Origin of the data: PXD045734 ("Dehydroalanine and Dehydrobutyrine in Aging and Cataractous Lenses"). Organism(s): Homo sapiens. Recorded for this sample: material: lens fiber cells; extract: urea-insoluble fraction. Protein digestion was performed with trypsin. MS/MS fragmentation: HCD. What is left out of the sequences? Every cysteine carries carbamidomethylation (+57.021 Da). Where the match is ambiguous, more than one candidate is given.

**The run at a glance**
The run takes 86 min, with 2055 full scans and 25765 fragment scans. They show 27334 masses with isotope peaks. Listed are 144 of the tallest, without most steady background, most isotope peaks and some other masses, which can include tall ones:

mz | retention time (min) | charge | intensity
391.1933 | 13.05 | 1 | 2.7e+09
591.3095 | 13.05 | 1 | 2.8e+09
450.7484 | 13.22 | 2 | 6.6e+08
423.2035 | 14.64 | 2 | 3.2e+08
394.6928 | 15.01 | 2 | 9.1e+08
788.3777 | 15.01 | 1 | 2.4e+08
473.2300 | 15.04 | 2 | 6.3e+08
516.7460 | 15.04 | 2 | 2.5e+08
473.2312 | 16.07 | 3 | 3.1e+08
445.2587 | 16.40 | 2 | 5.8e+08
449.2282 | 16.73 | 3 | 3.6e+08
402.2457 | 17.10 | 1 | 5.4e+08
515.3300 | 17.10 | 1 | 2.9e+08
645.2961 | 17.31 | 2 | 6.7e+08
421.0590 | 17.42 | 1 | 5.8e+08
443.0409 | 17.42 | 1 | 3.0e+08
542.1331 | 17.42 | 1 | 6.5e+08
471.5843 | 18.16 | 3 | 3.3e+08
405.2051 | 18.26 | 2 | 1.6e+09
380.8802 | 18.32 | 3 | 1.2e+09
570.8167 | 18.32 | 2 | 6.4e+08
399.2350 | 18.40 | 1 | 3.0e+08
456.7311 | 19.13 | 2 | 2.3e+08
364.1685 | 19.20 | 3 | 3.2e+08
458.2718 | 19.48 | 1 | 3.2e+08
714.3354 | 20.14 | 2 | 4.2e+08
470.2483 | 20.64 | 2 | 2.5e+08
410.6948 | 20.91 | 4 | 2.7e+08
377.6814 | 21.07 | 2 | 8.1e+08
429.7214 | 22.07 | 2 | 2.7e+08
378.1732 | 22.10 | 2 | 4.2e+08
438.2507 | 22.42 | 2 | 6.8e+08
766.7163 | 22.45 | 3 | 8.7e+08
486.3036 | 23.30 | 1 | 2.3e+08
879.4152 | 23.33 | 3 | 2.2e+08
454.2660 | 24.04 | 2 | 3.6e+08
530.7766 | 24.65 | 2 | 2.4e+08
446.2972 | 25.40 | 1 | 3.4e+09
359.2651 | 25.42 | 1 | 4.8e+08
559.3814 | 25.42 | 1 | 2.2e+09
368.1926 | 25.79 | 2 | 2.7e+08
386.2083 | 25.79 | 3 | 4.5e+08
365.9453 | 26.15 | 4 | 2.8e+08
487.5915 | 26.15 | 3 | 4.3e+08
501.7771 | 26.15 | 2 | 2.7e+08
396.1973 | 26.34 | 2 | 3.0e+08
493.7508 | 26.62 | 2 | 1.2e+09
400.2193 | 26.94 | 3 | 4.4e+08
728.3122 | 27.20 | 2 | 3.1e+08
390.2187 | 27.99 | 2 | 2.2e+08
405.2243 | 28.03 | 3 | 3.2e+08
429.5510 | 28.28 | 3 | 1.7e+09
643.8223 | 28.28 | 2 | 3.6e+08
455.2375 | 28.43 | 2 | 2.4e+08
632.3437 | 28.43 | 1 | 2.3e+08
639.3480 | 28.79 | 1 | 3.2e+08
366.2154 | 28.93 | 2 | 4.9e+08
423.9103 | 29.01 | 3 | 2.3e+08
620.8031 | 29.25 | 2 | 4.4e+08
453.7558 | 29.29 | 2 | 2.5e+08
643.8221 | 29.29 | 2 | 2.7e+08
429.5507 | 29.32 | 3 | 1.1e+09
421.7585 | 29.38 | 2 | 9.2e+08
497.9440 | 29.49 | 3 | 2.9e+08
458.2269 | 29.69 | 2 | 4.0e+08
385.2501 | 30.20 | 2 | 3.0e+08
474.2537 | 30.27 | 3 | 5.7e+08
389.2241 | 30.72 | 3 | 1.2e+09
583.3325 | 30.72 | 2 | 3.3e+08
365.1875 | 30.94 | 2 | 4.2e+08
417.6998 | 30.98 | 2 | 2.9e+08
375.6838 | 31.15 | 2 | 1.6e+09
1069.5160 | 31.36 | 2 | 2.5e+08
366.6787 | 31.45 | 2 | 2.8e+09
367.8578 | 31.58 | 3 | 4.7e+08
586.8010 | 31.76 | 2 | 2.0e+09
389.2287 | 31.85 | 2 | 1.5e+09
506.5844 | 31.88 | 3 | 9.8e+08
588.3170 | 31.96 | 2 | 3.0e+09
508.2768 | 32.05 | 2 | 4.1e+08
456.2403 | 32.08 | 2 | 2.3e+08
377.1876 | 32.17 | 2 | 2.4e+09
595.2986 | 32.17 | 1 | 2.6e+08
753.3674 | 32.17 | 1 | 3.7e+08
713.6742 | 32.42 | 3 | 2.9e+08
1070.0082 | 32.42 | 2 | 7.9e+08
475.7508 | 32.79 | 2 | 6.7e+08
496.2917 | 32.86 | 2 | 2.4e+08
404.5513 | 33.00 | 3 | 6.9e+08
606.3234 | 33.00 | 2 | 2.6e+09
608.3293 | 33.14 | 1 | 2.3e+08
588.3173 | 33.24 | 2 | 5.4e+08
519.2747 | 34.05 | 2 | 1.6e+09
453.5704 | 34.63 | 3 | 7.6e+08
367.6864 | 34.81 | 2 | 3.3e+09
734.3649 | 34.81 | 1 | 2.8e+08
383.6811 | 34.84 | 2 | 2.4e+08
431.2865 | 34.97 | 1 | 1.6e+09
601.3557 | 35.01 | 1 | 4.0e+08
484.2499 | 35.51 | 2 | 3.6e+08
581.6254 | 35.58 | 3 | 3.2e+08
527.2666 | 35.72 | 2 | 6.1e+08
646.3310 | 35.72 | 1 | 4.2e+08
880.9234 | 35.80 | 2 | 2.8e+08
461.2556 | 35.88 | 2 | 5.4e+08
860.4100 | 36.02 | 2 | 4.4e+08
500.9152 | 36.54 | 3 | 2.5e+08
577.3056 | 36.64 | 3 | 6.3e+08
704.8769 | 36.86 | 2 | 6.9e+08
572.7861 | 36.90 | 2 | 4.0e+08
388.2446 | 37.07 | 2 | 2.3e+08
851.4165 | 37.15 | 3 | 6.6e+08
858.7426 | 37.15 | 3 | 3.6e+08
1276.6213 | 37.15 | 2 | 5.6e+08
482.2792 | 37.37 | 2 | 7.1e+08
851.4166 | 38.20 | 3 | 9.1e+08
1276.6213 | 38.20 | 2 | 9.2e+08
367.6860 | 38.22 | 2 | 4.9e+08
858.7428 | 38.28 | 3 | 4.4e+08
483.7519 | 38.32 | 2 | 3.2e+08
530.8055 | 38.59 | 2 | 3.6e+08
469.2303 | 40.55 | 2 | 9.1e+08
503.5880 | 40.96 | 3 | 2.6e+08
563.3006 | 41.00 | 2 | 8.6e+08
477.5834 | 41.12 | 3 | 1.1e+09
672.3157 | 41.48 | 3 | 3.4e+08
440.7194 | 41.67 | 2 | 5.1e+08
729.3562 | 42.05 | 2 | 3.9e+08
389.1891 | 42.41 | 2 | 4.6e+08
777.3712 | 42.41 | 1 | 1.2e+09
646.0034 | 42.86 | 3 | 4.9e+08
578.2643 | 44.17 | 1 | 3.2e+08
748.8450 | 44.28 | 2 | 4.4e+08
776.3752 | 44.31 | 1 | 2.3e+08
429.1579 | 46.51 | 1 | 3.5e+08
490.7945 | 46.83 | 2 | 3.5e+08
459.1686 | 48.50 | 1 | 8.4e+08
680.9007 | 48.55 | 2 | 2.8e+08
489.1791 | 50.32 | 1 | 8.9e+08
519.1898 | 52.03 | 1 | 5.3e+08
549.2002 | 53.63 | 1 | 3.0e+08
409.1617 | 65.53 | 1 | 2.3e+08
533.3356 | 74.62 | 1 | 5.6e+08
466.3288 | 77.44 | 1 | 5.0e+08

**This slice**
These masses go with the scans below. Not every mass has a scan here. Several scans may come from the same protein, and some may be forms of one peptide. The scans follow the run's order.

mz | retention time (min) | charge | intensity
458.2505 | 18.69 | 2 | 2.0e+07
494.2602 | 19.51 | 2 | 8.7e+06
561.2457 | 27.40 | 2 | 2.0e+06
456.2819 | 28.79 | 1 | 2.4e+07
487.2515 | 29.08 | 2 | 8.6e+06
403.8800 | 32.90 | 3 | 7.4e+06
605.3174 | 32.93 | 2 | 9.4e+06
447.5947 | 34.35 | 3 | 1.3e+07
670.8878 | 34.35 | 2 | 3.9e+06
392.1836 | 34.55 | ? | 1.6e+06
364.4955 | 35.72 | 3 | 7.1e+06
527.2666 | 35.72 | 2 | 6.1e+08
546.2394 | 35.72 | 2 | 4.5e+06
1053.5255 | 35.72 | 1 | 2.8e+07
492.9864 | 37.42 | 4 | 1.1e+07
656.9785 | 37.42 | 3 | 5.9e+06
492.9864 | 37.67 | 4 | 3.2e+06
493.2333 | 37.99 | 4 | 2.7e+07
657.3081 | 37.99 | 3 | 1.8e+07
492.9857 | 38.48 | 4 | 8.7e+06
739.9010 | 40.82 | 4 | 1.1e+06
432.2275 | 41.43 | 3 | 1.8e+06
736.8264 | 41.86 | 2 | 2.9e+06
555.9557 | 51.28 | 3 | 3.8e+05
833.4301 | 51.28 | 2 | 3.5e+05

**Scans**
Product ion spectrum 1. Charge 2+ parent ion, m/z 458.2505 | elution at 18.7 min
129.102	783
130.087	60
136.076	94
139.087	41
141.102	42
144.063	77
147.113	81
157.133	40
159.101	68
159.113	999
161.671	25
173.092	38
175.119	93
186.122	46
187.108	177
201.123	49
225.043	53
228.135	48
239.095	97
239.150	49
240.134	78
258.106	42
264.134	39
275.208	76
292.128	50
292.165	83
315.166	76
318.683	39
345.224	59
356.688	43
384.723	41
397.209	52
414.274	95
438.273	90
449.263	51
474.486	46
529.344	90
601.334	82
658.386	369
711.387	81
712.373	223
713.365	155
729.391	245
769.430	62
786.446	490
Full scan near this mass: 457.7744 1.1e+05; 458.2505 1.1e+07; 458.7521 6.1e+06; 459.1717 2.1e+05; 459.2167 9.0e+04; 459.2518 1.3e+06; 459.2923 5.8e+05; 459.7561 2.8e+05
Suggested sequence: SVQYYKK
ID confidence: 0.99
Other contenders: none found
Labelled peaks:
| m/z | ion |
|---|---|
| 147.113 | y1 |
| 275.208 | y2 |
| 438.273 | y3 |
| 601.334 | y4 |
| 729.391 | y5 |
| 187.108 | b2 |
| 315.166 | b3 |
| 129.102 | y1-H2O |
| 130.087 | y1-NH3 |
| 712.373 | y5-NH3 |
| 356.688 | y5-NH3^2+ |
| 159.113 | a2 |
| 136.076 | imm(Y) |

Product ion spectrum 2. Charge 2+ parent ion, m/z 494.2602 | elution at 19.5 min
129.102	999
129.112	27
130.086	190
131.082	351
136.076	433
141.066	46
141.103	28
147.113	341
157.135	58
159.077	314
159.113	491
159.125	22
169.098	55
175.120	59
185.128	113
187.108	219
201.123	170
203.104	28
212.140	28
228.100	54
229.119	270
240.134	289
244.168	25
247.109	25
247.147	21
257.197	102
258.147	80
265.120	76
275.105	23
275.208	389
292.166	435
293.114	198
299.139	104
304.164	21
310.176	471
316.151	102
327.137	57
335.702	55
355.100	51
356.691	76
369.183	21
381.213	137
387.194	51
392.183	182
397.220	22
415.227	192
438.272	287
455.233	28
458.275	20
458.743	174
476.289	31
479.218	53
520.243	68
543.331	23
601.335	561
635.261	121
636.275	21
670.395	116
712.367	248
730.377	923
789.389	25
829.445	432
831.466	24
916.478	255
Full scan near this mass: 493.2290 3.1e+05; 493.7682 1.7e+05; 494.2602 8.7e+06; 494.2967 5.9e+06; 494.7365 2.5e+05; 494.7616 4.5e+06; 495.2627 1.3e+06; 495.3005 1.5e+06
Relative to scan 1, this peptide measures about 72.02 Da heavier. The peaks in common include scan 1's y1, y2, y3 and y4.
Suggested sequence: ASVQ(deam)YYKK
ID confidence: 0.99
Other contenders: none found
Labelled peaks:
| m/z | ion |
|---|---|
| 147.113 | y1 |
| 275.208 | y2 |
| 438.272 | y3 |
| 601.335 | y4 |
| 730.377 | y5 |
| 829.445 | y6 |
| 415.227 | y6^2+ |
| 916.478 | y7 |
| 458.743 | y7^2+ |
| 159.077 | b2 |
| 258.147 | b3 |
| 129.102 | y1-H2O |
| 130.086 | y1-NH3 |
| 257.197 | y2-H2O |
| 141.066 | b2-H2O |
| 240.134 | b3-H2O |
| 131.082 | a2 |
| 159.113 | internal SV-CO |
| 169.098 | internal SV-H2O |
| 187.108 | internal SV |
| 201.123 | internal VQ(deam)-CO |
| 229.119 | internal VQ(deam) |
| 265.120 | internal Q(deam)Y-CO |
| 292.166 | internal YK |
| 293.114 | internal Q(deam)Y |
| 299.139 | internal YY-CO |
| 316.151 | internal SVQ(deam) |
| 327.137 | internal YY |
| 392.183 | internal VQ(deam)Y |
| 136.076 | imm(Y) |

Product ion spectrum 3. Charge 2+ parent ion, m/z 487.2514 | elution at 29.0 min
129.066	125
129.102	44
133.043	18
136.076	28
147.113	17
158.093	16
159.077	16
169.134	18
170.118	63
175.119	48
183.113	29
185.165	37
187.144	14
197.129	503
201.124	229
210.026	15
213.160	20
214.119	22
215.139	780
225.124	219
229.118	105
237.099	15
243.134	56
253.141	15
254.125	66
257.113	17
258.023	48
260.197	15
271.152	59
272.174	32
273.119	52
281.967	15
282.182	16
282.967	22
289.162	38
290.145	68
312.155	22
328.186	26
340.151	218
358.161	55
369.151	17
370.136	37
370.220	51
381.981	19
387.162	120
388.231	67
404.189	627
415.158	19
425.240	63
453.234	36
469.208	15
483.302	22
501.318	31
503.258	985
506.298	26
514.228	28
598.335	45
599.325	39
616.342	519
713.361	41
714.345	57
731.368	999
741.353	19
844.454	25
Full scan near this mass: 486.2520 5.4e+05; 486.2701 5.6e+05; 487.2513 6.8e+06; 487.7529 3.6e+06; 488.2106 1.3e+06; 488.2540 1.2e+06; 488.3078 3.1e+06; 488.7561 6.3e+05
Suggested sequence: Q(deam)IDLDVNR
ID confidence: 0.99
Other contenders: none found
Labelled peaks:
| m/z | ion |
|---|---|
| 175.119 | y1 |
| 289.162 | y2 |
| 388.231 | y3 |
| 503.258 | y4 |
| 616.342 | y5 |
| 731.368 | y6 |
| 844.454 | y7 |
| 243.134 | b2 |
| 358.161 | b3 |
| 158.093 | y1-NH3 |
| 271.152 | y2-H2O |
| 370.220 | y3-H2O |
| 598.335 | y5-H2O |
| 713.361 | y6-H2O |
| 714.345 | y6-NH3 |
| 225.124 | b2-H2O |
| 340.151 | b3-H2O |
| 453.234 | b4-H2O |
| 215.139 | a2 |
| 201.124 | internal ID-CO |
| 214.119 | internal VN |
| 229.118 | internal ID |
| 328.186 | internal LDV |

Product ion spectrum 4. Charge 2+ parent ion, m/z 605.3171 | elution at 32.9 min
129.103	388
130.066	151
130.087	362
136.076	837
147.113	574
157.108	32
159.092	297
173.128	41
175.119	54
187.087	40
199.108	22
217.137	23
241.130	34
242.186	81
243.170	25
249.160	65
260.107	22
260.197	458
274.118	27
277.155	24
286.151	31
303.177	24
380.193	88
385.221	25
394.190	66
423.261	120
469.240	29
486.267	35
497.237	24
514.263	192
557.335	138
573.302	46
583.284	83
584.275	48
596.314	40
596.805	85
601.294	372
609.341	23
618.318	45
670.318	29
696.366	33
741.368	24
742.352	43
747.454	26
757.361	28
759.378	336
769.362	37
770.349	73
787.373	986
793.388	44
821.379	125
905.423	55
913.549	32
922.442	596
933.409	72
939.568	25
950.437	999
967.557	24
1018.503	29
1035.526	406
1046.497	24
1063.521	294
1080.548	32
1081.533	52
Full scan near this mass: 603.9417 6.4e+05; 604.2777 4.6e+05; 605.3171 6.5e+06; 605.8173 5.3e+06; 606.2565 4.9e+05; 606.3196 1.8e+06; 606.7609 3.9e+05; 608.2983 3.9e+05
Suggested sequence: REVESWYLK
ID confidence: 0.99
Other contenders: none found
Labelled peaks:
| m/z | ion |
|---|---|
| 147.113 | y1 |
| 260.197 | y2 |
| 423.261 | y3 |
| 609.341 | y4 |
| 696.366 | y5 |
| 286.151 | b2 |
| 385.221 | b3 |
| 514.263 | b4 |
| 601.294 | b5 |
| 787.373 | b6 |
| 394.190 | b6^2+ |
| 950.437 | b7 |
| 1063.521 | b8 |
| 129.103 | y1-H2O |
| 130.087 | y1-NH3 |
| 242.186 | y2-H2O |
| 243.170 | y2-NH3 |
| 497.237 | b4-NH3 |
| 583.284 | b5-H2O |
| 769.362 | b6-H2O |
| 770.349 | b6-NH3 |
| 933.409 | b7-NH3 |
| 1046.497 | b8-NH3 |
| 486.267 | a4 |
| 573.302 | a5 |
| 759.378 | a6 |
| 922.442 | a7 |
| 1035.526 | a8 |
| 596.314 | prec-H2O^2+ |
| 596.805 | prec-NH3^2+ |
| 249.160 | internal YL-CO |
| 274.118 | internal SW |
| 277.155 | internal YL |
| 136.076 | imm(Y) |
| 159.092 | imm(W) |

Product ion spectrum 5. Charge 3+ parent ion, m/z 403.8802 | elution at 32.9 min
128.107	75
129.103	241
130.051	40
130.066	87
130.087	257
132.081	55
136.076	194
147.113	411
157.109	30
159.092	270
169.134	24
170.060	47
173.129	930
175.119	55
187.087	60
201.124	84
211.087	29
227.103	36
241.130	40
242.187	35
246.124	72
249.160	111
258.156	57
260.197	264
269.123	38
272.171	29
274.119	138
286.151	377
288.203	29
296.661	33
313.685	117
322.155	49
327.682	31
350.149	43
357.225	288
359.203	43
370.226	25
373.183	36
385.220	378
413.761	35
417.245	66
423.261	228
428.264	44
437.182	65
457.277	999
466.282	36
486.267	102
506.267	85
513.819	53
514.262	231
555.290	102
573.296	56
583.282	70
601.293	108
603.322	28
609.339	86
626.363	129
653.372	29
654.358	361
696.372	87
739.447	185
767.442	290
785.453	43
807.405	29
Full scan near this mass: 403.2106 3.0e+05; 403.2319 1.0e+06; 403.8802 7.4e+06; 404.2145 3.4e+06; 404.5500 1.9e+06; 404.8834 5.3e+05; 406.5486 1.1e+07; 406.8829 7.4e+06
The same neutral mass as scan 4, in a different charge state and at about the same time. Shared peaks include scan 4's b3, b4, b5, y1, y2, y3, y4 and y5.
Suggested sequence: REVESWYLK
ID confidence: 0.99
Other contenders: none found
Labelled peaks:
| m/z | ion |
|---|---|
| 147.113 | y1 |
| 260.197 | y2 |
| 423.261 | y3 |
| 609.339 | y4 |
| 696.372 | y5 |
| 286.151 | b2 |
| 385.220 | b3 |
| 514.262 | b4 |
| 601.293 | b5 |
| 129.103 | y1-H2O |
| 130.087 | y1-NH3 |
| 242.187 | y2-H2O |
| 296.661 | y4-NH3^2+ |
| 807.405 | y6-H2O |
| 269.123 | b2-NH3 |
| 583.282 | b5-H2O |
| 258.156 | a2 |
| 357.225 | a3 |
| 486.267 | a4 |
| 573.296 | a5 |
| 437.182 | internal SWY |
| 136.076 | imm(Y) |
| 159.092 | imm(W) |

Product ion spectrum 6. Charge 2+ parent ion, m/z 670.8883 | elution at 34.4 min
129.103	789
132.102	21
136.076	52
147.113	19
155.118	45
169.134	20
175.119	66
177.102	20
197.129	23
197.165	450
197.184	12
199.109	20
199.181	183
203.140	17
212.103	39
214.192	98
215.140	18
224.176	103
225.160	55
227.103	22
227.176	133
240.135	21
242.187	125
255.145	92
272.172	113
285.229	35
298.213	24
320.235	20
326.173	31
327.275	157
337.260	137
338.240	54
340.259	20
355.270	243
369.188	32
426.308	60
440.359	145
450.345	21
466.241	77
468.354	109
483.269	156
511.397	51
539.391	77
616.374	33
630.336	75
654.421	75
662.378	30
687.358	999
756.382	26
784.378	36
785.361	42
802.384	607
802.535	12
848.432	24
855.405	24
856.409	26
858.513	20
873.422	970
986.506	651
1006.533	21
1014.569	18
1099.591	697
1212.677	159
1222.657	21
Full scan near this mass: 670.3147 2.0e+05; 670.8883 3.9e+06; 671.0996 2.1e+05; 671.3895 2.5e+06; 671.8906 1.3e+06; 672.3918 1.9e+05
Suggested sequence: KIIIAN(deam)GFPNPR
ID confidence: 0.99
Other contenders: none found
Labelled peaks:
| m/z | ion |
|---|---|
| 175.119 | y1 |
| 272.172 | y2 |
| 483.269 | y4 |
| 630.336 | y5 |
| 687.358 | y6 |
| 802.384 | y7 |
| 873.422 | y8 |
| 986.506 | y9 |
| 1099.591 | y10 |
| 1212.677 | y11 |
| 242.187 | b2 |
| 355.270 | b3 |
| 468.354 | b4 |
| 539.391 | b5 |
| 654.421 | b6 |
| 858.513 | b8 |
| 255.145 | y2-NH3 |
| 369.188 | y3-NH3 |
| 466.241 | y4-NH3 |
| 785.361 | y7-NH3 |
| 224.176 | b2-H2O |
| 225.160 | b2-NH3 |
| 337.260 | b3-H2O |
| 450.345 | b4-H2O |
| 214.192 | a2 |
| 327.275 | a3 |
| 440.359 | a4 |
| 511.397 | a5 |
| 662.378 | prec-NH3^2+ |
| 199.181 | internal II-CO |
| 212.103 | internal PN |
| 227.176 | internal II |
| 298.213 | internal IIA |
| 340.259 | internal III |

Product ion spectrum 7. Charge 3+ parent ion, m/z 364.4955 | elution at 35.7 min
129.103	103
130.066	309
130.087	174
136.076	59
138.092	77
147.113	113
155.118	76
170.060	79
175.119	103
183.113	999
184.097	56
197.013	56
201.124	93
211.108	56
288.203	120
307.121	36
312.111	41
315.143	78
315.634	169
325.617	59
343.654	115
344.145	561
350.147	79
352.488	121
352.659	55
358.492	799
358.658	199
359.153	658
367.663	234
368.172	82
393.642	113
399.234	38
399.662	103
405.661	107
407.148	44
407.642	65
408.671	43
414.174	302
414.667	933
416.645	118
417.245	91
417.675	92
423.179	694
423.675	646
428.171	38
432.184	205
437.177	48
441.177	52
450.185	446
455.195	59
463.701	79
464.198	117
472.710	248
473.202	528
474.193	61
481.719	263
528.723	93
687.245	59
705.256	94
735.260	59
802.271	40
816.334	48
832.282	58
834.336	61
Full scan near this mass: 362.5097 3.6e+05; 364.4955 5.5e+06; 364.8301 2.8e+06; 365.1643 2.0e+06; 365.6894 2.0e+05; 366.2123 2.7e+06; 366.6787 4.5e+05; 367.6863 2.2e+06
Suggested sequence: EVESWYLK plus a calcium ion in place of two protons (+37.947 Da), site not determined
ID confidence: 0.90
Other contenders: none found
Labelled peaks:
| m/z | ion |
|---|---|
| 147.113 | y1 |
| 432.184 | y6^2+ |
| 481.719 | y7^2+ |
| 832.282 | b6 |
| 129.103 | y1-H2O |
| 130.087 | y1-NH3 |
| 423.179 | y6-H2O^2+ |
| 423.675 | y6-NH3^2+ |
| 472.710 | y7-H2O^2+ |
| 473.202 | y7-NH3^2+ |
| 211.108 | b2-H2O |
| 201.124 | a2 |
| 358.492 | prec-H2O^3+ |
| 136.076 | imm(Y) |

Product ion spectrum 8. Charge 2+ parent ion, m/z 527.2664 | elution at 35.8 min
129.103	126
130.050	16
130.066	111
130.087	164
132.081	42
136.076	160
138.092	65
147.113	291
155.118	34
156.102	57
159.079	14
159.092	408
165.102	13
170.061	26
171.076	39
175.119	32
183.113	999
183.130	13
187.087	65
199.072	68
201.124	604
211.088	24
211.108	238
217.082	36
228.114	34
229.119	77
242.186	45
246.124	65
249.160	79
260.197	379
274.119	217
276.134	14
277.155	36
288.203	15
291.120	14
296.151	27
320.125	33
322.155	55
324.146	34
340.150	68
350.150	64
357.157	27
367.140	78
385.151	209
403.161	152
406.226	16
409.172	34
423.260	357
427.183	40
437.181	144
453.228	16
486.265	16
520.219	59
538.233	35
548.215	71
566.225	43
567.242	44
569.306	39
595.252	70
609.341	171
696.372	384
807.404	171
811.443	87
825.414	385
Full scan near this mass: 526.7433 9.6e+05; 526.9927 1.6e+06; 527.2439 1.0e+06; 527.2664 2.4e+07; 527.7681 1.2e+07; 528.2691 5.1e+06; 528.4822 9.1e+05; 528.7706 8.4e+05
Against scan 5, the neutral mass is about 156.10 Da lighter. The peaks in common include that scan's y1, y2, y3, y4 and y5. Shifted by that mass: scan 5's b3 to 229.119 (b2 here).
Suggested sequence: EVESWYLK
ID confidence: 0.99
Other contenders: none found
Labelled peaks:
| m/z | ion |
|---|---|
| 147.113 | y1 |
| 260.197 | y2 |
| 423.260 | y3 |
| 609.341 | y4 |
| 696.372 | y5 |
| 825.414 | y6 |
| 229.119 | b2 |
| 129.103 | y1-H2O |
| 130.087 | y1-NH3 |
| 242.186 | y2-H2O |
| 807.404 | y6-H2O |
| 211.108 | b2-H2O |
| 340.150 | b3-H2O |
| 427.183 | b4-H2O |
| 201.124 | a2 |
| 199.072 | internal ES-H2O |
| 217.082 | internal ES |
| 246.124 | internal SW-CO |
| 249.160 | internal YL-CO |
| 274.119 | internal SW |
| 277.155 | internal YL |
| 322.155 | internal WY-CO |
| 350.150 | internal WY |
| 385.151 | internal ESW-H2O |
| 403.161 | internal ESW |
| 437.181 | internal SWY |
| 566.225 | internal ESWY |
| 136.076 | imm(Y) |
| 159.092 | imm(W) |

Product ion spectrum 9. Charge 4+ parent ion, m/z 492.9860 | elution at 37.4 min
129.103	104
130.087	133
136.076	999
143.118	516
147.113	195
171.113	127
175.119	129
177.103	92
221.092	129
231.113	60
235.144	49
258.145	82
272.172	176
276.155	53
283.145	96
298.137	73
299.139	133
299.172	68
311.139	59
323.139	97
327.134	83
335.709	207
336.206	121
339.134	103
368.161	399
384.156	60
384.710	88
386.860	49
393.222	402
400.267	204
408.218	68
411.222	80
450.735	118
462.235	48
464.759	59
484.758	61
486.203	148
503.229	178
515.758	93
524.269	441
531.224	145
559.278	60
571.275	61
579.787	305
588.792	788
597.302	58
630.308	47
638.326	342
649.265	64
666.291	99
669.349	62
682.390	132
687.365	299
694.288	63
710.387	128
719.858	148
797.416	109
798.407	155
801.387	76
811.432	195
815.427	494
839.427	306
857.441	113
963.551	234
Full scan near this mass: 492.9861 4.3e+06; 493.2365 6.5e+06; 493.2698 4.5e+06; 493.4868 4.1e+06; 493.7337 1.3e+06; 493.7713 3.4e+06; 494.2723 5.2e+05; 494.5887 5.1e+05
Suggested sequence: YGFYYVEFN(deam)DRNKPR
ID confidence: 0.98
Other contenders: none found
Labelled peaks:
| m/z | ion |
|---|---|
| 175.119 | y1 |
| 272.172 | y2 |
| 400.267 | y3 |
| 335.709 | y5^2+ |
| 393.222 | y6^2+ |
| 450.735 | y7^2+ |
| 524.269 | y8^2+ |
| 588.792 | y9^2+ |
| 638.326 | y10^2+ |
| 719.858 | y11^2+ |
| 801.387 | y12^2+ |
| 221.092 | b2 |
| 368.161 | b3 |
| 531.224 | b4 |
| 694.288 | b5 |
| 384.710 | y6-NH3^2+ |
| 515.758 | y8-NH3^2+ |
| 579.787 | y9-H2O^2+ |
| 503.229 | a4 |
| 666.291 | a5 |
| 283.145 | internal FY-CO |
| 299.139 | internal YY-CO |
| 311.139 | internal FY |
| 327.134 | internal YY |
| 136.076 | imm(Y) |

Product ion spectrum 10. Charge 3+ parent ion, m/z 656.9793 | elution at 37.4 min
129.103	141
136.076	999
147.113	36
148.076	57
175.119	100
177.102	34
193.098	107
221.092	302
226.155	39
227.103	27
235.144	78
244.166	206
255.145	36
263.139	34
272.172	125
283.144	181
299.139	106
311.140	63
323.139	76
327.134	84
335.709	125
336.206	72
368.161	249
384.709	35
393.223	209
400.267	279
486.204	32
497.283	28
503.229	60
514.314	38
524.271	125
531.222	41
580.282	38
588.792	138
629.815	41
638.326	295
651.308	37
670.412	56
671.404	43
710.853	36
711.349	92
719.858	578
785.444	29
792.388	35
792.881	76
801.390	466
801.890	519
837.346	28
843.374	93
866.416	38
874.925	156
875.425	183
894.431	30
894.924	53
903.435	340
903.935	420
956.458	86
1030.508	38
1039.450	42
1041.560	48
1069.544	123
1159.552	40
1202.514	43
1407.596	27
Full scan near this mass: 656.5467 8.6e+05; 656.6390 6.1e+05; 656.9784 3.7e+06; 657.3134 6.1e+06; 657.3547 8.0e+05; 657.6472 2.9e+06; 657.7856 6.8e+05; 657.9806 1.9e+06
Same neutral mass as scan 9, at another charge and at about the same time. The peaks in common include that scan's y3, y5^2+, y6^2+, y8^2+, y9^2+, y10^2+, y11^2+ and y12^2+.
Suggested sequence: YGFYYVEFN(deam)DRNKPR
ID confidence: 0.98
Other contenders: none found
Labelled peaks:
| m/z | ion |
|---|---|
| 175.119 | y1 |
| 272.172 | y2 |
| 400.267 | y3 |
| 514.314 | y4 |
| 670.412 | y5 |
| 335.709 | y5^2+ |
| 785.444 | y6 |
| 393.223 | y6^2+ |
| 524.271 | y8^2+ |
| 588.792 | y9^2+ |
| 638.326 | y10^2+ |
| 719.858 | y11^2+ |
| 801.390 | y12^2+ |
| 874.925 | y13^2+ |
| 903.435 | y14^2+ |
| 221.092 | b2 |
| 368.161 | b3 |
| 531.222 | b4 |
| 255.145 | y2-NH3 |
| 497.283 | y4-NH3 |
| 384.709 | y6-NH3^2+ |
| 1030.508 | y8-NH3 |
| 1159.552 | y9-NH3 |
| 580.282 | y9-NH3^2+ |
| 629.815 | y10-NH3^2+ |
| 710.853 | y11-H2O^2+ |
| 711.349 | y11-NH3^2+ |
| 792.388 | y12-H2O^2+ |
| 792.881 | y12-NH3^2+ |
| 866.416 | y13-NH3^2+ |
| 894.431 | y14-H2O^2+ |
| 894.924 | y14-NH3^2+ |
| 193.098 | a2 |
| 503.229 | a4 |
| 651.308 | prec-NH3^3+ |
| 226.155 | internal KP |
| 235.144 | internal YV-CO |
| 263.139 | internal YV |
| 283.144 | internal FY-CO |
| 299.139 | internal YY-CO |
| 311.140 | internal FY |
| 327.134 | internal YY |
| 136.076 | imm(Y) |
| 801.890 | y12^2+ isotope |
| 875.425 | y13^2+ isotope |
| 903.935 | y14^2+ isotope |

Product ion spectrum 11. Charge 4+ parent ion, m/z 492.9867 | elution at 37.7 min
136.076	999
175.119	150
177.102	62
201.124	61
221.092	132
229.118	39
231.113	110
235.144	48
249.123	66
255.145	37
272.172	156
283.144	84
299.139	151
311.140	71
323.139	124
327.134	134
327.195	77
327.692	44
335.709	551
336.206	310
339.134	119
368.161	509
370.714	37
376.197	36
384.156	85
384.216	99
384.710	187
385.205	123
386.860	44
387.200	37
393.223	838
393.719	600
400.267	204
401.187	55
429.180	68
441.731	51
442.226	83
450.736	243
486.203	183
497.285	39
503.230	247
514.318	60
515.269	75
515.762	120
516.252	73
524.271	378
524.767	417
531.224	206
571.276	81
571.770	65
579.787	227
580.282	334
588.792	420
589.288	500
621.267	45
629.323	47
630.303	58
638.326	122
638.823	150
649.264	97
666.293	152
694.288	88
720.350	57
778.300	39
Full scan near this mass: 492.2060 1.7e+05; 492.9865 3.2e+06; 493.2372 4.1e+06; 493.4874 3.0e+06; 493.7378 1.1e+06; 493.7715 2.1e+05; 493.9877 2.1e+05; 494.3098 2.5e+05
The same neutral mass as scan 10, at another charge and at about the same time. Shared peaks include scan 10's y1, y2, y3, y5^2+, y6^2+, y8^2+, y9^2+ and y10^2+.
Suggested sequence: YGFYYVEFN(deam)DRNKPR
ID confidence: 0.95
Other contenders: none found
Labelled peaks:
| m/z | ion |
|---|---|
| 175.119 | y1 |
| 272.172 | y2 |
| 400.267 | y3 |
| 335.709 | y5^2+ |
| 393.223 | y6^2+ |
| 450.736 | y7^2+ |
| 524.271 | y8^2+ |
| 588.792 | y9^2+ |
| 638.326 | y10^2+ |
| 221.092 | b2 |
| 368.161 | b3 |
| 531.224 | b4 |
| 694.288 | b5 |
| 255.145 | y2-NH3 |
| 497.285 | y4-NH3 |
| 327.195 | y5-NH3^2+ |
| 384.216 | y6-H2O^2+ |
| 384.710 | y6-NH3^2+ |
| 441.731 | y7-H2O^2+ |
| 442.226 | y7-NH3^2+ |
| 515.269 | y8-H2O^2+ |
| 515.762 | y8-NH3^2+ |
| 579.787 | y9-H2O^2+ |
| 580.282 | y9-NH3^2+ |
| 629.323 | y10-H2O^2+ |
| 503.230 | a4 |
| 666.293 | a5 |
| 201.124 | internal VE-CO |
| 229.118 | internal VE |
| 283.144 | internal FY-CO |
| 299.139 | internal YY-CO |
| 311.140 | internal FY |
| 327.134 | internal YY |
| 136.076 | imm(Y) |
| 524.767 | y8^2+ isotope |
| 589.288 | y9^2+ isotope |
| 638.823 | y10^2+ isotope |

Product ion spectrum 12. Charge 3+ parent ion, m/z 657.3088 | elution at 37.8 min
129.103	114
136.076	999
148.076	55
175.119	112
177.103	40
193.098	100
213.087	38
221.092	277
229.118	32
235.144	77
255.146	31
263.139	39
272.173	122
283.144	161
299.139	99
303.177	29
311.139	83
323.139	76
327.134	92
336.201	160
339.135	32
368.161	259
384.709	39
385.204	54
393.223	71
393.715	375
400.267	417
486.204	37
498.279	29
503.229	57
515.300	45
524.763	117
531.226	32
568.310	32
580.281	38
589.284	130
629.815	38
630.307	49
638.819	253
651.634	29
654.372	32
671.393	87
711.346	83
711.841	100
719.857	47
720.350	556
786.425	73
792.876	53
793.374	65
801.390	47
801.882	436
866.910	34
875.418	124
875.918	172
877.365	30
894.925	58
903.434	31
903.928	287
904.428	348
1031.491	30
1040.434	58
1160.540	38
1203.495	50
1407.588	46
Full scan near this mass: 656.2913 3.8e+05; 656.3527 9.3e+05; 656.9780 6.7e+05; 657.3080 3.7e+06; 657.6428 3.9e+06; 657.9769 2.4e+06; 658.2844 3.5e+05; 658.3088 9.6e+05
Against scan 11, this peptide measures about 0.99 Da heavier. Recurring here: that scan's b2, b3, b4, y1, y2 and y3. Moved by the same mass, divided by the ion's charge: that scan's y5^2+ to 336.201, y6^2+ to 393.715, y8^2+ to 524.763, y9^2+ to 589.284, y10^2+ to 638.819.
Suggested sequence: YGFYYVEFN(deam)DRN(deam)KPR
ID confidence: 0.99
Other contenders: none found
Labelled peaks:
| m/z | ion |
|---|---|
| 175.119 | y1 |
| 272.173 | y2 |
| 400.267 | y3 |
| 671.393 | y5 |
| 336.201 | y5^2+ |
| 786.425 | y6 |
| 393.715 | y6^2+ |
| 524.763 | y8^2+ |
| 589.284 | y9^2+ |
| 638.819 | y10^2+ |
| 720.350 | y11^2+ |
| 801.882 | y12^2+ |
| 875.418 | y13^2+ |
| 903.928 | y14^2+ |
| 221.092 | b2 |
| 368.161 | b3 |
| 531.226 | b4 |
| 255.146 | y2-NH3 |
| 654.372 | y5-NH3 |
| 384.709 | y6-H2O^2+ |
| 385.204 | y6-NH3^2+ |
| 1031.491 | y8-NH3 |
| 1160.540 | y9-NH3 |
| 580.281 | y9-H2O^2+ |
| 629.815 | y10-H2O^2+ |
| 630.307 | y10-NH3^2+ |
| 711.346 | y11-H2O^2+ |
| 711.841 | y11-NH3^2+ |
| 792.876 | y12-H2O^2+ |
| 793.374 | y12-NH3^2+ |
| 866.910 | y13-NH3^2+ |
| 894.925 | y14-H2O^2+ |
| 193.098 | a2 |
| 503.229 | a4 |
| 651.634 | prec-NH3^3+ |
| 229.118 | internal VE |
| 235.144 | internal YV-CO |
| 263.139 | internal YV |
| 283.144 | internal FY-CO |
| 299.139 | internal YY-CO |
| 311.139 | internal FY |
| 327.134 | internal YY |
| 136.076 | imm(Y) |
| 875.918 | y13^2+ isotope |
| 904.428 | y14^2+ isotope |

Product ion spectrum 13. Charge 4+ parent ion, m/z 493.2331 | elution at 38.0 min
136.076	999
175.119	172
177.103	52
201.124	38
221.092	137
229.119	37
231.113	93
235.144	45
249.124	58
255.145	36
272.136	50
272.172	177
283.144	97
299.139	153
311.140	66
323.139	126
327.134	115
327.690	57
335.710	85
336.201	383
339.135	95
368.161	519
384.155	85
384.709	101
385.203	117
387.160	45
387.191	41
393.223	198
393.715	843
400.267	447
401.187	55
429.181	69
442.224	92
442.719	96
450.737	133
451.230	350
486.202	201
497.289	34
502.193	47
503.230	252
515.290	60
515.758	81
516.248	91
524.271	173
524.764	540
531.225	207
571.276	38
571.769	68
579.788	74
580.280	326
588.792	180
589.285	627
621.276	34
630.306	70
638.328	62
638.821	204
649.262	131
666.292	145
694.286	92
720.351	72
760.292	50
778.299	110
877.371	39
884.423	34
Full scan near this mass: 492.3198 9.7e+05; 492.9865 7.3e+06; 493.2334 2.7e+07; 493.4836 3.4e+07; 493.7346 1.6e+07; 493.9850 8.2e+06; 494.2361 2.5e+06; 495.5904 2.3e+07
The same neutral mass as scan 12, in a different charge state and at about the same time. The peaks in common include scan 12's y2, y3, y5^2+, y6^2+, y8^2+, y9^2+, y10^2+ and y11^2+.
Suggested sequence: YGFYYVEFN(deam)DRN(deam)KPR
ID confidence: 0.98
Other contenders: none found
Labelled peaks:
| m/z | ion |
|---|---|
| 175.119 | y1 |
| 272.172 | y2 |
| 400.267 | y3 |
| 515.290 | y4 |
| 336.201 | y5^2+ |
| 393.715 | y6^2+ |
| 451.230 | y7^2+ |
| 524.764 | y8^2+ |
| 589.285 | y9^2+ |
| 638.821 | y10^2+ |
| 720.351 | y11^2+ |
| 221.092 | b2 |
| 368.161 | b3 |
| 531.225 | b4 |
| 694.286 | b5 |
| 255.145 | y2-NH3 |
| 327.690 | y5-NH3^2+ |
| 384.709 | y6-H2O^2+ |
| 385.203 | y6-NH3^2+ |
| 884.423 | y7-NH3 |
| 442.224 | y7-H2O^2+ |
| 442.719 | y7-NH3^2+ |
| 515.758 | y8-H2O^2+ |
| 516.248 | y8-NH3^2+ |
| 580.280 | y9-H2O^2+ |
| 630.306 | y10-NH3^2+ |
| 503.230 | a4 |
| 666.292 | a5 |
| 201.124 | internal VE-CO |
| 229.119 | internal VE |
| 272.136 | internal DR |
| 283.144 | internal FY-CO |
| 299.139 | internal YY-CO |
| 311.140 | internal FY |
| 327.134 | internal YY |
| 387.160 | internal N(deam)DR |
| 502.193 | internal N(deam)DRN(deam) |
| 136.076 | imm(Y) |

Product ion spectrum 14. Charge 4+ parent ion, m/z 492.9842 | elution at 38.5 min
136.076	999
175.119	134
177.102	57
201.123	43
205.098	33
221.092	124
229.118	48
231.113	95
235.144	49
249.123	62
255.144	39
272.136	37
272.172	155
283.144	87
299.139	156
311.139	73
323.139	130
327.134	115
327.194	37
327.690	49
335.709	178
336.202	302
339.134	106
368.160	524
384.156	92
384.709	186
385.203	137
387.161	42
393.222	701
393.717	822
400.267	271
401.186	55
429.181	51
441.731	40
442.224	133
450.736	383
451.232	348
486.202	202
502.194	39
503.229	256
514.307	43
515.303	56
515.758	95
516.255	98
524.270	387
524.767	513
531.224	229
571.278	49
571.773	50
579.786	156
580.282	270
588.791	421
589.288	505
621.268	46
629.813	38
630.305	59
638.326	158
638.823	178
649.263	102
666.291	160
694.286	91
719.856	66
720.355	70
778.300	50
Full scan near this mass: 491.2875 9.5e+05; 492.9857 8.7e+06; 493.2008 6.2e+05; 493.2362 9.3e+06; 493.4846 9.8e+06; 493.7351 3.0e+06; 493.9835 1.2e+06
Same precursor as scan 9. Shared peaks include that scan's y3, y5^2+, y6^2+, y7^2+, y8^2+, y9^2+, y10^2+ and y11^2+.
Suggested sequence: YGFYYVEFN(deam)DRNKPR
ID confidence: 0.85
Other contenders: YGFYYVEFNDRN(deam)KPR (0.15)
Localization is not certain.
Labelled peaks, assuming the first:
| m/z | ion |
|---|---|
| 175.119 | y1 |
| 272.172 | y2 |
| 400.267 | y3 |
| 514.307 | y4 |
| 335.709 | y5^2+ |
| 393.222 | y6^2+ |
| 450.736 | y7^2+ |
| 524.270 | y8^2+ |
| 588.791 | y9^2+ |
| 638.326 | y10^2+ |
| 719.856 | y11^2+ |
| 221.092 | b2 |
| 368.160 | b3 |
| 531.224 | b4 |
| 694.286 | b5 |
| 255.144 | y2-NH3 |
| 327.194 | y5-NH3^2+ |
| 384.709 | y6-NH3^2+ |
| 441.731 | y7-H2O^2+ |
| 442.224 | y7-NH3^2+ |
| 515.758 | y8-NH3^2+ |
| 579.786 | y9-H2O^2+ |
| 580.282 | y9-NH3^2+ |
| 629.813 | y10-NH3^2+ |
| 503.229 | a4 |
| 666.291 | a5 |
| 177.102 | internal GF-CO |
| 201.123 | internal VE-CO |
| 205.098 | internal GF |
| 229.118 | internal VE |
| 272.136 | internal DR |
| 283.144 | internal FY-CO |
| 299.139 | internal YY-CO |
| 311.139 | internal FY |
| 327.134 | internal YY |
| 387.161 | internal N(deam)DR |
| 136.076 | imm(Y) |
| 516.255 | y8-NH3^2+ isotope |
| 589.288 | y9^2+ isotope |
| 638.823 | y10^2+ isotope |
| 720.355 | y11^2+ isotope |

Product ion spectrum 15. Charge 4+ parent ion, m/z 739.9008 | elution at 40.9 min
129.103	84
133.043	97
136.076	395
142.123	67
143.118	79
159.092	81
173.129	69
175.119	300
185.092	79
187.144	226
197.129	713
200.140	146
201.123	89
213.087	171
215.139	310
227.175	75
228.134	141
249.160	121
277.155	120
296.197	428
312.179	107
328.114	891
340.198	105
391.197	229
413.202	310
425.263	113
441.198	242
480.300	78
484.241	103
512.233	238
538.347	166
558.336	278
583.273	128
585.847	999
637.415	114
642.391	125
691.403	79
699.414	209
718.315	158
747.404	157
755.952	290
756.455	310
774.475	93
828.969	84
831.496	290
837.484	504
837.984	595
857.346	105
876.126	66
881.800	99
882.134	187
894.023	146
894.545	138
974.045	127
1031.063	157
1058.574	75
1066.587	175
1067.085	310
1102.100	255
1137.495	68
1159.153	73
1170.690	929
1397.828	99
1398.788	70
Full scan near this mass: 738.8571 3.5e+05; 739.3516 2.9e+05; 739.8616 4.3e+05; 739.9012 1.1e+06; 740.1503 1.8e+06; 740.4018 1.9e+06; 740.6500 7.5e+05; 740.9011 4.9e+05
Suggested sequence: LTVPDDIAANCIYLNIPNKGHVLLHR
ID confidence: 0.99
Other contenders: none found
Labelled peaks:
| m/z | ion |
|---|---|
| 175.119 | y1 |
| 312.179 | y2 |
| 425.263 | y3 |
| 538.347 | y4 |
| 637.415 | y5 |
| 774.475 | y6 |
| 831.496 | y7 |
| 480.300 | y8^2+ |
| 1170.690 | y10 |
| 585.847 | y10^2+ |
| 642.391 | y11^2+ |
| 1397.828 | y12 |
| 699.414 | y12^2+ |
| 755.952 | y13^2+ |
| 837.484 | y14^2+ |
| 894.023 | y15^2+ |
| 974.045 | y16^2+ |
| 1031.063 | y17^2+ |
| 1066.587 | y18^2+ |
| 1102.100 | y19^2+ |
| 881.800 | y23^3+ |
| 215.139 | b2 |
| 828.969 | y14-NH3^2+ |
| 197.129 | b2-H2O |
| 296.197 | b3-H2O |
| 187.144 | a2 |
| 173.129 | internal TV-CO |
| 185.092 | internal PD-CO |
| 200.140 | internal LN-CO |
| 201.123 | internal TV |
| 213.087 | internal PD |
| 227.175 | internal LL |
| 228.134 | internal LN |
| 249.160 | internal IY-CO |
| 277.155 | internal IY |
| 328.114 | internal PDD |
| 340.198 | internal PNK |
| 391.197 | internal YLN |
| 413.202 | internal TVPD |
| 441.198 | internal PDDI |
| 512.233 | internal PDDIA |
| 583.273 | internal PDDIAA |
| 133.043 | imm(C(cam)) |
| 136.076 | imm(Y) |
| 756.455 | y13^2+ isotope |
| 837.984 | y14^2+ isotope |
| 882.134 | y23^3+ isotope |
| 1067.085 | y18^2+ isotope |

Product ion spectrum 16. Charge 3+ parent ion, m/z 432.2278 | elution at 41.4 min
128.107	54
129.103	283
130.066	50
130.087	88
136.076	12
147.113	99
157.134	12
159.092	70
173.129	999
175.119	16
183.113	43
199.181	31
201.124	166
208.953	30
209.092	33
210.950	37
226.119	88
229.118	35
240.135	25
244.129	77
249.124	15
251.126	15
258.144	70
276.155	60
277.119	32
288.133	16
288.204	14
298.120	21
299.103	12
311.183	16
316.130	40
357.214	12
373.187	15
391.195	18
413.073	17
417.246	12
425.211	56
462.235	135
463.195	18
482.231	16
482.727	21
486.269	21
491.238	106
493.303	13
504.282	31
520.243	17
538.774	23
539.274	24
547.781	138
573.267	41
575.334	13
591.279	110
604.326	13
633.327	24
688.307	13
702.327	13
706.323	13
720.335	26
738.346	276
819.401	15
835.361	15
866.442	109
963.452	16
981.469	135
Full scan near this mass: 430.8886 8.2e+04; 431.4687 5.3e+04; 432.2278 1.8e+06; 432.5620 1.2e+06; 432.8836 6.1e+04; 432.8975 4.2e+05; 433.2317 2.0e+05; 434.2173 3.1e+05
Suggested sequence: SLLDKFEWEK
ID confidence: 0.99
Other contenders: none found
Labelled peaks:
| m/z | ion |
|---|---|
| 147.113 | y1 |
| 276.155 | y2 |
| 462.235 | y3 |
| 591.279 | y4 |
| 738.346 | y5 |
| 866.442 | y6 |
| 981.469 | y7 |
| 491.238 | y7^2+ |
| 547.781 | y8^2+ |
| 604.326 | y9^2+ |
| 201.124 | b2 |
| 129.103 | y1-H2O |
| 130.087 | y1-NH3 |
| 258.144 | y2-H2O |
| 573.267 | y4-H2O |
| 720.335 | y5-H2O |
| 425.211 | y6-NH3^2+ |
| 963.452 | y7-H2O |
| 482.231 | y7-H2O^2+ |
| 482.727 | y7-NH3^2+ |
| 538.774 | y8-H2O^2+ |
| 183.113 | b2-H2O |
| 173.129 | a2 |
| 229.118 | internal LD |
| 244.129 | internal DK |
| 249.124 | internal FE-CO |
| 277.119 | internal FE |
| 288.133 | internal EW-CO |
| 298.120 | internal EW-H2O |
| 316.130 | internal EW |
| 357.214 | internal LDK |
| 391.195 | internal DKF |
| 463.195 | internal FEW |
| 504.282 | internal LDKF |
| 520.243 | internal DKFE |
| 159.092 | imm(W) |
| 539.274 | y8-H2O^2+ isotope |

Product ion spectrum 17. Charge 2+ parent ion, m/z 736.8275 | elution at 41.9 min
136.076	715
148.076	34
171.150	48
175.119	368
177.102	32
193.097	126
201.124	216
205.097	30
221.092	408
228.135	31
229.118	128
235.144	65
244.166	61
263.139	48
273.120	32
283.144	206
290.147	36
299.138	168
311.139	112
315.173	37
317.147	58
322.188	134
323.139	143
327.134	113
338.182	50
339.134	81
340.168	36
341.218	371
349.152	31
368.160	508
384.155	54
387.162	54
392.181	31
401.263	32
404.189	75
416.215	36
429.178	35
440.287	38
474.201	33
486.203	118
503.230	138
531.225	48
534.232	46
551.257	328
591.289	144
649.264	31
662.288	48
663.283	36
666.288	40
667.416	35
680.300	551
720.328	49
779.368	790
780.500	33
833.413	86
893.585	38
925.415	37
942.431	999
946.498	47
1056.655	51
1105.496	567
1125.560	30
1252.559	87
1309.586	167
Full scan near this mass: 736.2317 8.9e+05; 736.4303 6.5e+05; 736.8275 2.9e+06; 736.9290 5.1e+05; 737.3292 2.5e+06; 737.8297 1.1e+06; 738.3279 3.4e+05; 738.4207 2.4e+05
Relative to scan 14, this peptide measures about 496.27 Da lighter. Recurring here: scan 14's b2, b3, b4 and y1.
Suggested sequence: YGFYYVEFNDR
ID confidence: 0.99
Other contenders: none found
Labelled peaks:
| m/z | ion |
|---|---|
| 175.119 | y1 |
| 290.147 | y2 |
| 404.189 | y3 |
| 551.257 | y4 |
| 680.300 | y5 |
| 779.368 | y6 |
| 942.431 | y7 |
| 1105.496 | y8 |
| 1252.559 | y9 |
| 1309.586 | y10 |
| 221.092 | b2 |
| 368.160 | b3 |
| 531.225 | b4 |
| 273.120 | y2-NH3 |
| 387.162 | y3-NH3 |
| 534.232 | y4-NH3 |
| 662.288 | y5-H2O |
| 193.097 | a2 |
| 340.168 | a3 |
| 503.230 | a4 |
| 177.102 | internal GF-CO |
| 201.124 | internal VE-CO |
| 205.097 | internal GF |
| 229.118 | internal VE |
| 235.144 | internal YV-CO |
| 263.139 | internal YV |
| 283.144 | internal FY-CO |
| 299.138 | internal YY-CO |
| 311.139 | internal FY |
| 327.134 | internal YY |
| 392.181 | internal YVE |
| 474.201 | internal FYY |
| 136.076 | imm(Y) |

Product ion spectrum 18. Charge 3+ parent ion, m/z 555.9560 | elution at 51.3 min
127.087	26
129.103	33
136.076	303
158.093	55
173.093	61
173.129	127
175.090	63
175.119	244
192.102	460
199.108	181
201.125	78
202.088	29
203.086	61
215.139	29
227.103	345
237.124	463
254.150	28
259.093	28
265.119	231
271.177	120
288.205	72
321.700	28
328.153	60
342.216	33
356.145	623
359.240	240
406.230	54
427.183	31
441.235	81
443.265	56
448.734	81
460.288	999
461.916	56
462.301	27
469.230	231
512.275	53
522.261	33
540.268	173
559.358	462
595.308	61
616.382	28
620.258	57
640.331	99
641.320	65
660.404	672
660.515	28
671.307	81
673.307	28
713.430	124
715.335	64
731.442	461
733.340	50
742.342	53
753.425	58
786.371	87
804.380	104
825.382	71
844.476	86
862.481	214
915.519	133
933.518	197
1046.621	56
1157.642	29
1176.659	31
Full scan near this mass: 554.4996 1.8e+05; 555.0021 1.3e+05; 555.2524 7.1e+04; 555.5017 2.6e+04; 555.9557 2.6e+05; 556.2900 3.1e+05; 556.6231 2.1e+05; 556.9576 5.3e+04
Suggested sequence: YTPEEIAMATVTALR
ID confidence: 0.99
Other contenders: none found
Labelled peaks:
| m/z | ion |
|---|---|
| 175.119 | y1 |
| 288.205 | y2 |
| 359.240 | y3 |
| 460.288 | y4 |
| 559.358 | y5 |
| 660.404 | y6 |
| 731.442 | y7 |
| 862.481 | y8 |
| 933.518 | y9 |
| 265.119 | b2 |
| 620.258 | b5 |
| 733.340 | b6 |
| 804.380 | b7 |
| 158.093 | y1-NH3 |
| 271.177 | y2-NH3 |
| 342.216 | y3-NH3 |
| 443.265 | y4-NH3 |
| 321.700 | y6-H2O^2+ |
| 713.430 | y7-H2O |
| 844.476 | y8-H2O |
| 915.519 | y9-H2O |
| 1157.642 | y11-H2O |
| 715.335 | b6-H2O |
| 786.371 | b7-H2O |
| 237.124 | a2 |
| 173.093 | internal AT |
| 173.129 | internal TV-CO |
| 175.090 | internal AM-CO |
| 199.108 | internal TP |
| 201.125 | internal TV |
| 203.086 | internal AM |
| 227.103 | internal PE |
| 259.093 | internal EE |
| 328.153 | internal TPE |
| 356.145 | internal PEE |
| 469.230 | internal PEEI |
| 540.268 | internal PEEIA |
| 671.307 | internal PEEIAM |
| 136.076 | imm(Y) |

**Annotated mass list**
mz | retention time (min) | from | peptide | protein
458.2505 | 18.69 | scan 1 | SVQYYKK | LCTL
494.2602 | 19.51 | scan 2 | ASVQ(deam)YYKK | LCTL
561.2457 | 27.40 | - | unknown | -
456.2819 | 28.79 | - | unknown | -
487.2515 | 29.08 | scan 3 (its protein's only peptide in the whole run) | Q(deam)IDLDVNR | USP6NL (rests on one peptide)
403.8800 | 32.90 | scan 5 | REVESWYLK | LCTL
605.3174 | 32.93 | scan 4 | REVESWYLK | LCTL
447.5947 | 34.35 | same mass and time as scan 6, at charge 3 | KIIIAN(deam)GFPNPR | LCTL
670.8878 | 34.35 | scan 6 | KIIIAN(deam)GFPNPR | LCTL
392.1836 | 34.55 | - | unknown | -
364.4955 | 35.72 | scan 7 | EVESWYLK, carrying a calcium ion in place of two protons (+37.947 Da) at an undetermined site | LCTL
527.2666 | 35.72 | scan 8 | EVESWYLK | LCTL
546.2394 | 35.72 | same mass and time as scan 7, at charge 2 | EVESWYLK plus a calcium ion in place of two protons (+37.947 Da), site not determined | LCTL
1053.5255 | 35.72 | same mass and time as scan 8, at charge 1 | EVESWYLK | LCTL
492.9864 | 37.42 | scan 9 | YGFYYVEFN(deam)DRNKPR | LCTL
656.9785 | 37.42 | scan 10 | YGFYYVEFN(deam)DRNKPR | LCTL
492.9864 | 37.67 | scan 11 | YGFYYVEFN(deam)DRNKPR | LCTL
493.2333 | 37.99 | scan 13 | YGFYYVEFN(deam)DRN(deam)KPR | LCTL
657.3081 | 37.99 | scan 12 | YGFYYVEFN(deam)DRN(deam)KPR | LCTL
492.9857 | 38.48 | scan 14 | YGFYYVEFN(deam)DRNKPR (site uncertain) | LCTL
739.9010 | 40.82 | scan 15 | LTVPDDIAANCIYLNIPNKGHVLLHR | DDAH1
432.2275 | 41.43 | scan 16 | SLLDKFEWEK | LCTL
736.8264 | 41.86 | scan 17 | YGFYYVEFNDR | LCTL
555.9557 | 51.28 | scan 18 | YTPEEIAMATVTALR | ALDOC
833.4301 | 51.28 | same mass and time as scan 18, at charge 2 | YTPEEIAMATVTALR | ALDOC

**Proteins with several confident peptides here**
- Scans 1, 2, 4, 5, 6, 7, 8, 9, 10, 11, 12, 13, 14, 16 and 17: 8 peptides of Lactase-like protein (LCTL, Q6UWM7). These scans cover residues 456-465, 471-485 and 489-515 of its 567 residues.